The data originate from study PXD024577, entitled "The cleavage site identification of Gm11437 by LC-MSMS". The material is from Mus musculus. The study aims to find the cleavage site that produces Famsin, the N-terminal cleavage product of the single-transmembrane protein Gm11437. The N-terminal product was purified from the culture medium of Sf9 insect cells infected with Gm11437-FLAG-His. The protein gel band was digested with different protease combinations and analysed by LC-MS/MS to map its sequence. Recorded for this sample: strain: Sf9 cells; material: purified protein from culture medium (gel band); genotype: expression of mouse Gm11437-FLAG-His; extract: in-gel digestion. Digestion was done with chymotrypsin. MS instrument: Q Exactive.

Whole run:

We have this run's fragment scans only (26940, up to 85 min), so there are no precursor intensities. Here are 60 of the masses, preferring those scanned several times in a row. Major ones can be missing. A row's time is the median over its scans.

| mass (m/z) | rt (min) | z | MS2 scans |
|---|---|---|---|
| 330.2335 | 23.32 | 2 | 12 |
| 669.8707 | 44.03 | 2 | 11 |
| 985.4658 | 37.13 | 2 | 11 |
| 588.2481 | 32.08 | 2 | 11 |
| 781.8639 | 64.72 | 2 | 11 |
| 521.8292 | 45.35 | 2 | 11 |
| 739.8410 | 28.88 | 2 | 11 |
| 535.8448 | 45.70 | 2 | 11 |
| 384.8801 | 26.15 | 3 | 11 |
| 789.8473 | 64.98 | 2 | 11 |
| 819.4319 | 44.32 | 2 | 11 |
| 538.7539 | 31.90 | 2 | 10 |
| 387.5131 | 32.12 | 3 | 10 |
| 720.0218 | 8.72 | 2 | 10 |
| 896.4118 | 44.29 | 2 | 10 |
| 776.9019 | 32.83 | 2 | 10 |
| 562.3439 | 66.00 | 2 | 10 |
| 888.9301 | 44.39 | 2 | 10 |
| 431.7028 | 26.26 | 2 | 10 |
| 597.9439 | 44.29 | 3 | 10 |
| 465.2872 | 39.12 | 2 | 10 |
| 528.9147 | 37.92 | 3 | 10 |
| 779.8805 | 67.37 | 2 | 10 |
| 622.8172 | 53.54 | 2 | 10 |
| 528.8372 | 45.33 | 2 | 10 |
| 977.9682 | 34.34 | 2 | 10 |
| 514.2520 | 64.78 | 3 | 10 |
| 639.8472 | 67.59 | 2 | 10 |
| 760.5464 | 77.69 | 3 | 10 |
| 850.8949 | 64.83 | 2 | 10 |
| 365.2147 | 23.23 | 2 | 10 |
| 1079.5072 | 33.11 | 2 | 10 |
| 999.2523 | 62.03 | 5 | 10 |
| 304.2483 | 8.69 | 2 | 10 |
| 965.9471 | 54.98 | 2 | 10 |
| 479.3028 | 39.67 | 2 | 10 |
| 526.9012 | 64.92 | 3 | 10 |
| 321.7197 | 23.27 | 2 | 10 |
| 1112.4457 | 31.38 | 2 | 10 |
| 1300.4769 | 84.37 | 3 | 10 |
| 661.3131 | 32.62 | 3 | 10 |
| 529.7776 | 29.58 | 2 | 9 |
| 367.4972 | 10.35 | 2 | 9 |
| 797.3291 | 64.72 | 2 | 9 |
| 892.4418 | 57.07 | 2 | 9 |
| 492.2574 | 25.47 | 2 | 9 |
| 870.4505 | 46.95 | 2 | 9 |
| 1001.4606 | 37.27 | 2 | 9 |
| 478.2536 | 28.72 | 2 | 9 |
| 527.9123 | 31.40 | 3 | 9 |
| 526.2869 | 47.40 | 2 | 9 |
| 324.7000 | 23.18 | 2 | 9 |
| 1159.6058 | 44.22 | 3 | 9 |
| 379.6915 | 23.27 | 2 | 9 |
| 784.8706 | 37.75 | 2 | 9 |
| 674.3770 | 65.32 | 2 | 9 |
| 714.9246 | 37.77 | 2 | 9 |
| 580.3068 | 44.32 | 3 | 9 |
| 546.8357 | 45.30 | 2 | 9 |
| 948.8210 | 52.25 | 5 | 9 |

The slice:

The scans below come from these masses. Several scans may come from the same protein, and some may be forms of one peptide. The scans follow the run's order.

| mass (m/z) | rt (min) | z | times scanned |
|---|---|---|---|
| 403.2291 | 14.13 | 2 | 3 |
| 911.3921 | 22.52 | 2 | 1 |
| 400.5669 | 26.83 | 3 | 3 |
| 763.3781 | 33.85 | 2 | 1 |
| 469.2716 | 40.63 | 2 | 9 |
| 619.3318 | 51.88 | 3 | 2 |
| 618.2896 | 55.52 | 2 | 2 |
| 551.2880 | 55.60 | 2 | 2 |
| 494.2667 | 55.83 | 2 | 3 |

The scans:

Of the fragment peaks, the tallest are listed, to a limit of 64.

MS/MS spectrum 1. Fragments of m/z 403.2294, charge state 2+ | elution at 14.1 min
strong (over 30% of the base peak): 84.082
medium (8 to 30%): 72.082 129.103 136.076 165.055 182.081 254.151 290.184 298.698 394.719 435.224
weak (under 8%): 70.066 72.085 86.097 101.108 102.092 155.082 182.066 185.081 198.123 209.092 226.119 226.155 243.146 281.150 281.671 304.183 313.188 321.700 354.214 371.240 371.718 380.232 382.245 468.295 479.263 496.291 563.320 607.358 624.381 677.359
Peptide call: KNKPGVY
Est. probability: 0.90
Source protein: Trypsin (P00761, Sus scrofa) (or a close relative), a common contaminant
Matched peaks: {"70.066": "imm(P)", "72.082": "imm(V)", "84.082": "imm(K-NH3)", "101.108": "a1", "136.076": "imm(Y)", "155.082": "int(PG)", "182.081": "y1", "226.119": "b2-NH3", "226.155": "int(KP)", "243.146": "b2", "254.151": "int(PGV)", "281.150": "y2", "304.183": "b6-NH3²⁺", "354.214": "b3-NH3", "371.240": "b3", "382.245": "int(KPGV)", "394.719": "p-NH3²⁺", "435.224": "y4", "468.295": "b4", "563.320": "y5", "607.358": "b6-NH3", "624.381": "b6", "677.359": "y6"}

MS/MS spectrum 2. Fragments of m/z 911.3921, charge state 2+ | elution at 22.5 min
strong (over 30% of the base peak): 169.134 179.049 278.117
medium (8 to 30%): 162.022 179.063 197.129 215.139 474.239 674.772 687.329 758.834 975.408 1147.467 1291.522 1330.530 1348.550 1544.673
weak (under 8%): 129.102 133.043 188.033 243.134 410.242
Peptide call: LEGGKDSC(+57.02)QGDSGGPVVC(+57.02)
Est. probability: 0.90
Source protein: Trypsin (P00761, Sus scrofa) (or a close relative), a common contaminant
Matched peaks: {"133.043": "imm(C(cam))", "169.134": "int(PV-CO)", "179.049": "y1", "197.129": "int(PV)", "215.139": "a2", "243.134": "b2", "278.117": "y2", "474.239": "y4", "674.772": "b14²⁺", "687.329": "b7", "975.408": "b9", "1147.467": "b11", "1291.522": "b13", "1330.530": "b14-H2O", "1348.550": "b14", "1544.673": "b16"}

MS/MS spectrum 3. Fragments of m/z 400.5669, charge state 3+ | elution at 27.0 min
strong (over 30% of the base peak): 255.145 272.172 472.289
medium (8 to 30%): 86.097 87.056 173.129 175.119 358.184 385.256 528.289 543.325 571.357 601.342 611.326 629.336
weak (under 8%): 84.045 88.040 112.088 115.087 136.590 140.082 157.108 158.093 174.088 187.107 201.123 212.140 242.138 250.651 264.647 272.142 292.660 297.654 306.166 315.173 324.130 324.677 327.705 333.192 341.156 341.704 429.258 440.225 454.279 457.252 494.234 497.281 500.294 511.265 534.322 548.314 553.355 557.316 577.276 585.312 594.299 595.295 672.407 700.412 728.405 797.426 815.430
Peptide call: NSRVATVSLPR
Est. probability: 0.99
Source protein: Trypsin (P00761, Sus scrofa), a common contaminant
Matched peaks: {"86.097": "imm(L/I)", "87.056": "a1", "112.088": "imm(R-NH3)", "136.590": "y2²⁺", "157.108": "y1-H2O", "158.093": "y1-NH3", "173.129": "int(TV-CO)", "174.088": "a2", "175.119": "y1", "187.107": "int(VS)", "201.123": "int(TV)", "255.145": "y2-NH3", "264.647": "b5²⁺", "272.172": "y2", "306.166": "b6-H2O²⁺", "315.173": "b6²⁺", "341.156": "b3-NH3", "358.184": "b3", "385.256": "y3", "429.258": "a4", "440.225": "b4-NH3", "454.279": "y4-H2O", "457.252": "b4", "472.289": "y4", "500.294": "a5", "511.265": "b5-NH3", "528.289": "b5", "534.322": "y10-H2O²⁺", "543.325": "y10²⁺", "571.357": "y5", "601.342": "a6", "611.326": "b6-H2O", "629.336": "b6", "672.407": "y6", "700.412": "a7", "728.405": "b7", "797.426": "b8-H2O", "815.430": "b8"}

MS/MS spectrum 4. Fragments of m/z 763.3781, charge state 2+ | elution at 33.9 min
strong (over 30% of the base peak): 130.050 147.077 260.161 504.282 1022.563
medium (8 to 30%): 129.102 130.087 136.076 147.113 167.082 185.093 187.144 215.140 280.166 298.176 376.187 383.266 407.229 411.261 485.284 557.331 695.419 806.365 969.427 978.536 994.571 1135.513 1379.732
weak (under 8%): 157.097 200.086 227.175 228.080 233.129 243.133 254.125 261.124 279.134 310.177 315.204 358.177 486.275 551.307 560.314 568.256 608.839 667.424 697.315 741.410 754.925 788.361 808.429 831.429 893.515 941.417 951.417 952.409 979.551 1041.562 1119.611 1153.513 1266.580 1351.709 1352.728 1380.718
Peptide call: GNTKSSGSSYPSLLQ
Est. probability: 0.90
Source protein: Trypsin (P00761, Sus scrofa), a common contaminant
Matched peaks: {"130.050": "y1-NH3", "136.076": "imm(Y)", "147.077": "y1", "243.133": "y2-NH3", "260.161": "y2", "280.166": "int(PSL-H2O)", "298.176": "int(PSL)", "411.261": "int(PSLL)", "557.331": "y5", "568.256": "b12-H2O²⁺", "788.361": "b9-H2O", "806.365": "b9", "951.417": "b10-H2O", "952.409": "b10-NH3", "969.427": "b10", "1153.513": "b12"}

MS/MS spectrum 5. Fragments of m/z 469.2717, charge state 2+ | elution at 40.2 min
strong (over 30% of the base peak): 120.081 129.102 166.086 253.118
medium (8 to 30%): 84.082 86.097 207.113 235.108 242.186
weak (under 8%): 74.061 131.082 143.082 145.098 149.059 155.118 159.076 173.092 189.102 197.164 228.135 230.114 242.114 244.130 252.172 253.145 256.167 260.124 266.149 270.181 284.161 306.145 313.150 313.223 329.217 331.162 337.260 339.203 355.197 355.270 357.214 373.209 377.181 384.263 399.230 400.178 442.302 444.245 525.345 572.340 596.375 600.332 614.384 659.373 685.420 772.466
Peptide call: KTIQTISF
Est. probability: 0.50
Other candidates: something unlisted [0.50]
Source protein: Chromodomain-helicase-DNA-binding protein 2 (Chd2, E9PZM4) (or a close relative), if the peptide is right
Matched peaks: {"74.061": "imm(T)", "84.082": "imm(K-NH3)", "86.097": "imm(L/I)", "120.081": "imm(F)", "166.086": "y1", "230.114": "int(QT)", "235.108": "y2-H2O", "253.118": "y2", "444.245": "int(TIQT)", "572.340": "b5", "685.420": "b6"}

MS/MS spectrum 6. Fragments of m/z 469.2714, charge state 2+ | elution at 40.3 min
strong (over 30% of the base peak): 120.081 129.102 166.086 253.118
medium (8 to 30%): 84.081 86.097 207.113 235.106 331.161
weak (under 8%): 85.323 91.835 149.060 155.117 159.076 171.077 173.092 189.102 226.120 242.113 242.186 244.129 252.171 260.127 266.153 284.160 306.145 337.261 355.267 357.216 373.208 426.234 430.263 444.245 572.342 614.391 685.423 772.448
Peptide call: KTIQTISF
Est. probability: 0.60
Other candidates: something unlisted [0.40]
Source protein: Chromodomain-helicase-DNA-binding protein 2 (Chd2, E9PZM4) (or a close relative), if the peptide is right
Matched peaks: {"84.081": "imm(K-NH3)", "86.097": "imm(L/I)", "120.081": "imm(F)", "166.086": "y1", "235.106": "y2-H2O", "253.118": "y2", "444.245": "int(TIQT)", "572.342": "b5", "685.423": "b6", "772.448": "b7"}

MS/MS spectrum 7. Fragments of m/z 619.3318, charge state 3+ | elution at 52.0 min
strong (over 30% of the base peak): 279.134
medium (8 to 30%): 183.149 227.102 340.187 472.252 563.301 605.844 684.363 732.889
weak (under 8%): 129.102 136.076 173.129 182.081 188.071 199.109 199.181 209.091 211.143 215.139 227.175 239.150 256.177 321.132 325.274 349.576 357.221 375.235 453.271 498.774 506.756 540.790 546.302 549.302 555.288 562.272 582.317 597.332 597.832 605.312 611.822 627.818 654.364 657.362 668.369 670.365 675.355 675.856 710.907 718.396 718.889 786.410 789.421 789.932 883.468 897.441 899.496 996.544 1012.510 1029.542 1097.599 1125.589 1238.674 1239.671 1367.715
Peptide call: VRTN(+0.98)GKEPELLEPIPY
Est. probability: 0.98
Source protein: Large ribosomal subunit protein eL21 (Rpl21, O09167)
Matched peaks: {"136.076": "imm(Y)", "182.081": "y1", "183.149": "int(PI-CO)", "199.109": "int(EP-CO)", "199.181": "int(LL-CO)", "209.091": "int(EP-H2O)", "211.143": "int(PI)", "227.102": "int(EP)", "227.175": "int(LL)", "239.150": "b2-NH3", "256.177": "b2", "279.134": "y2", "340.187": "int(PEL)", "357.221": "b3", "453.271": "int(PELL)", "472.252": "b4", "506.756": "b9²⁺", "563.301": "b10²⁺", "582.317": "int(PELLE)", "657.362": "b6", "675.355": "b12-H2O²⁺", "675.856": "b12-NH3²⁺", "684.363": "b12²⁺", "732.889": "b13²⁺", "786.410": "b7", "883.468": "b8", "1012.510": "b9", "1097.599": "a10", "1125.589": "b10", "1238.674": "b11", "1239.671": "b11 13C", "1367.715": "b12"}

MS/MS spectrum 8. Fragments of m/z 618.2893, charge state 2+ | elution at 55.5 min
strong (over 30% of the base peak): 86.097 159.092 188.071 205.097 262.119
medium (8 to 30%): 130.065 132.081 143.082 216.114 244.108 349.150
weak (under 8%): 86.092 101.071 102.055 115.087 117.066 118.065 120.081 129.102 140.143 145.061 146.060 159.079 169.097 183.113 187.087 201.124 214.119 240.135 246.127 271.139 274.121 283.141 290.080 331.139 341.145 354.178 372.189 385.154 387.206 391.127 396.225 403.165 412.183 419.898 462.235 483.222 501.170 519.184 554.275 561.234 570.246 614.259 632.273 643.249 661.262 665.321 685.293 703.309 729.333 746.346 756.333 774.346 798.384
Peptide call: AAAGTEC(+57.02)LISGW
Est. probability: 0.99
Source protein: Trypsin (P00761, Sus scrofa), a common contaminant
Matched peaks: {"86.097": "imm(L/I)", "102.055": "imm(E)", "115.087": "a2", "117.066": "int(SG-CO)", "143.082": "b2", "145.061": "int(SG)", "159.092": "imm(W)", "183.113": "int(IS-H2O)", "187.087": "y1-H2O", "201.124": "int(IS)", "205.097": "y1", "214.119": "b3", "244.108": "y2-H2O", "246.127": "int(C(+57.02)L-CO)", "262.119": "y2", "271.139": "b4", "274.121": "int(C(+57.02)L)", "290.080": "int(EC(+57.02))", "331.139": "y3-H2O", "349.150": "y3", "354.178": "b5-H2O", "372.189": "b5", "385.154": "int(EC(+57.02)L-H2O)", "387.206": "int(C(+57.02)LI)", "391.127": "int(TEC(+57.02))", "403.165": "int(EC(+57.02)L)", "462.235": "y4", "483.222": "b6-H2O", "643.249": "b7-H2O", "661.262": "b7", "746.346": "a8", "756.333": "b8-H2O", "774.346": "b8"}

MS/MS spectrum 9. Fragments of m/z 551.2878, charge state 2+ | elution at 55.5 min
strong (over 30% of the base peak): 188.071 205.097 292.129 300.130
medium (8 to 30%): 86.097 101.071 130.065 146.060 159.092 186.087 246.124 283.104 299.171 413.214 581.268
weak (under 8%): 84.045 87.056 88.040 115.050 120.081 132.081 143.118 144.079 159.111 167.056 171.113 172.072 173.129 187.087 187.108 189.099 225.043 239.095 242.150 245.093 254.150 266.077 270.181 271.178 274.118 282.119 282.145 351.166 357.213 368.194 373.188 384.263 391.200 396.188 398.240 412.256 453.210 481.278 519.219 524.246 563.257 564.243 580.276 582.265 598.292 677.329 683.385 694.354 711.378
Peptide call: NGQLQGIVSW
Est. probability: 0.99
Source protein: Trypsin (P00761, Sus scrofa) (or a close relative), a common contaminant
Matched peaks: {"84.045": "imm(Q-NH3)", "86.097": "imm(L/I)", "87.056": "a1", "101.071": "imm(Q)", "143.118": "int(GI-CO)", "144.079": "a2", "159.092": "imm(W)", "159.111": "int(VS-CO)", "171.113": "int(GI)", "172.072": "b2", "186.087": "int(GQ)", "187.087": "y1-H2O", "187.108": "int(VS)", "205.097": "y1", "242.150": "int(QL)", "270.181": "int(GIV)", "274.118": "y2-H2O", "282.119": "b3-H2O", "283.104": "b3-NH3", "292.129": "y2", "299.171": "int(GQL)", "300.130": "b3", "357.213": "int(GIVS)", "373.188": "y3-H2O", "391.200": "y3", "396.188": "b4-NH3", "398.240": "int(QGIV)", "412.256": "int(LQGI)", "413.214": "b4", "524.246": "b5-NH3", "581.268": "b6-NH3", "598.292": "b6", "683.385": "a7", "694.354": "b7-NH3", "711.378": "b7"}

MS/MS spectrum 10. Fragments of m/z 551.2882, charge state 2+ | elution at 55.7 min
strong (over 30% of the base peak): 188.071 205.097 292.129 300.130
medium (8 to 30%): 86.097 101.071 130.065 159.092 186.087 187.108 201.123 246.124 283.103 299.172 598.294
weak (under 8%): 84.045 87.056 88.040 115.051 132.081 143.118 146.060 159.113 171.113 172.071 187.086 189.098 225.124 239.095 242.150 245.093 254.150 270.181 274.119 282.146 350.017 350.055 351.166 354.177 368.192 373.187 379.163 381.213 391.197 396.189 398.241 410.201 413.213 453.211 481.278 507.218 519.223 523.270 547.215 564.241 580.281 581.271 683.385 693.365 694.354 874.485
The same precursor as scan 9 and at about the same time. Recurring here: that scan's b2, b3, b4, b6, y1, y2 and y3.
Peptide call: NGQLQGIVSW
Est. probability: 0.99
Source protein: Trypsin (P00761, Sus scrofa) (or a close relative), a common contaminant
Matched peaks: {"84.045": "imm(Q-NH3)", "86.097": "imm(L/I)", "87.056": "a1", "101.071": "imm(Q)", "143.118": "int(GI-CO)", "159.092": "imm(W)", "159.113": "int(VS-CO)", "171.113": "int(GI)", "172.071": "b2", "186.087": "int(GQ)", "187.086": "y1-H2O", "187.108": "int(VS)", "205.097": "y1", "242.150": "int(QL)", "270.181": "int(GIV)", "274.119": "y2-H2O", "283.103": "b3-NH3", "292.129": "y2", "299.172": "int(GQL)", "300.130": "b3", "373.187": "y3-H2O", "391.197": "y3", "396.189": "b4-NH3", "398.241": "int(QGIV)", "413.213": "b4", "580.281": "b6-H2O", "581.271": "b6-NH3", "598.294": "b6", "693.365": "b7-H2O", "694.354": "b7-NH3"}

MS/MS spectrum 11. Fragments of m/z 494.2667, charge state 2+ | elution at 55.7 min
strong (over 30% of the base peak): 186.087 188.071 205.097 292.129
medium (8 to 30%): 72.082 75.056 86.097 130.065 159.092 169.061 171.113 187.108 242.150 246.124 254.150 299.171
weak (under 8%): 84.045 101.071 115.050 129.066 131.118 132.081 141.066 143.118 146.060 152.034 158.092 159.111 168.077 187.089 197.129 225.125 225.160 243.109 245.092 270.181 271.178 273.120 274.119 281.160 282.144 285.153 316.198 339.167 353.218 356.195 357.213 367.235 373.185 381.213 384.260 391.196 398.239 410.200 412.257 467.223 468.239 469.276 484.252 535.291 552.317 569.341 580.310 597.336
Relative to scan 9, the neutral mass is about 114.04 Da lighter. The peaks in common include scan 9's y1, y2 and y3. Moved by the same mass: that scan's b3 to 186.087 (b2 here), b4 to 299.171 (b3 here), b6 to 484.252 (b5 here), b7 to 597.336 (b6 here).
Peptide call: GQLQGIVSW
Est. probability: 0.95
Source protein: Trypsin (P00761, Sus scrofa) (or a close relative), a common contaminant
Matched peaks: {"72.082": "imm(V)", "84.045": "imm(Q-NH3)", "86.097": "imm(L/I)", "101.071": "imm(Q)", "143.118": "int(GI-CO)", "158.092": "a2", "159.092": "imm(W)", "159.111": "int(VS-CO)", "168.077": "b2-H2O", "169.061": "b2-NH3", "171.113": "int(GI)", "186.087": "b2", "187.089": "y1-H2O", "187.108": "int(VS)", "205.097": "y1", "242.150": "int(QL)", "270.181": "int(GIV)", "271.178": "a3", "274.119": "y2-H2O", "281.160": "b3-H2O", "282.144": "b3-NH3", "292.129": "y2", "299.171": "b3", "357.213": "int(GIVS)", "373.185": "y3-H2O", "391.196": "y3", "398.239": "int(QGIV)", "410.200": "b4-NH3", "412.257": "int(LQGI)", "467.223": "b5-NH3", "484.252": "b5", "569.341": "a6", "580.310": "b6-NH3", "597.336": "b6"}

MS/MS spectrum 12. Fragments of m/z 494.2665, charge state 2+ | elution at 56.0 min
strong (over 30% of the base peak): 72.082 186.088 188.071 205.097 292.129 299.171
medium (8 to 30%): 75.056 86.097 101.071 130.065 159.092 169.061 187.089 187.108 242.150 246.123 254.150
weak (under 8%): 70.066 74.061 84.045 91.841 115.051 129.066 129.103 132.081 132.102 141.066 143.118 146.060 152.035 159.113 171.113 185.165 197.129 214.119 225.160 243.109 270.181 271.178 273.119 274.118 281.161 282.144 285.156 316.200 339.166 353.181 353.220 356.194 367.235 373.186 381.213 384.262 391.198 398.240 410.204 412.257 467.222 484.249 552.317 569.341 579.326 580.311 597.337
Same precursor as scan 11 and at about the same time. Shared peaks include scan 11's b2, b3, b5, b6, y1, y2 and y3.
Peptide call: GQLQGIVSW
Est. probability: 0.95
Source protein: Trypsin (P00761, Sus scrofa) (or a close relative), a common contaminant
Matched peaks: {"72.082": "imm(V)", "84.045": "imm(Q-NH3)", "86.097": "imm(L/I)", "101.071": "imm(Q)", "143.118": "int(GI-CO)", "159.092": "imm(W)", "159.113": "int(VS-CO)", "169.061": "b2-NH3", "171.113": "int(GI)", "186.088": "b2", "187.089": "y1-H2O", "187.108": "int(VS)", "205.097": "y1", "242.150": "int(QL)", "270.181": "int(GIV)", "271.178": "a3", "274.118": "y2-H2O", "281.161": "b3-H2O", "282.144": "b3-NH3", "292.129": "y2", "299.171": "b3", "373.186": "y3-H2O", "391.198": "y3", "398.240": "int(QGIV)", "410.204": "b4-NH3", "412.257": "int(LQGI)", "467.222": "b5-NH3", "484.249": "b5", "569.341": "a6", "579.326": "b6-H2O", "580.311": "b6-NH3", "597.337": "b6"}

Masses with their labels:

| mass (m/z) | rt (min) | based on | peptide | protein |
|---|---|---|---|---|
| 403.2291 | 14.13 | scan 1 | KNKPGVY | Trypsin (P00761) of Sus scrofa (or a close relative), a contaminant |
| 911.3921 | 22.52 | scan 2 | LEGGKDSC(+57.02)QGDSGGPVVC(+57.02) | Trypsin (P00761) of Sus scrofa (or a close relative), a contaminant |
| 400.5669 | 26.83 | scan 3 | NSRVATVSLPR | Trypsin (P00761) of Sus scrofa, a contaminant |
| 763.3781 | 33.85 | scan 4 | GNTKSSGSSYPSLLQ | Trypsin (P00761) of Sus scrofa, a contaminant |
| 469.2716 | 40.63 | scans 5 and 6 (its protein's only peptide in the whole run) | KTIQTISF (uncertain) | Chd2 (or a close relative), if the peptide is right (rests on one peptide) |
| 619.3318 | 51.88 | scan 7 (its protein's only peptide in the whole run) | VRTN(+0.98)GKEPELLEPIPY | Rpl21 (rests on one peptide) |
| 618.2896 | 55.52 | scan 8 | AAAGTEC(+57.02)LISGW | Trypsin (P00761) of Sus scrofa, a contaminant |
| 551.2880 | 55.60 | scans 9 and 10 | NGQLQGIVSW | Trypsin (P00761) of Sus scrofa (or a close relative), a contaminant |
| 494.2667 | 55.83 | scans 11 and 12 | GQLQGIVSW | Trypsin (P00761) of Sus scrofa (or a close relative), a contaminant |

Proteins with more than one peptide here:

- Scans 1, 2, 3, 4, 8, 9, 10, 11 and 12: 7 peptides of Trypsin (P00761, Sus scrofa), a common contaminant. These scans cover residues 105-115, 118-144, 174-201 and 208-214 of its 231 residues. 4 of the peptides could also come from a close relative.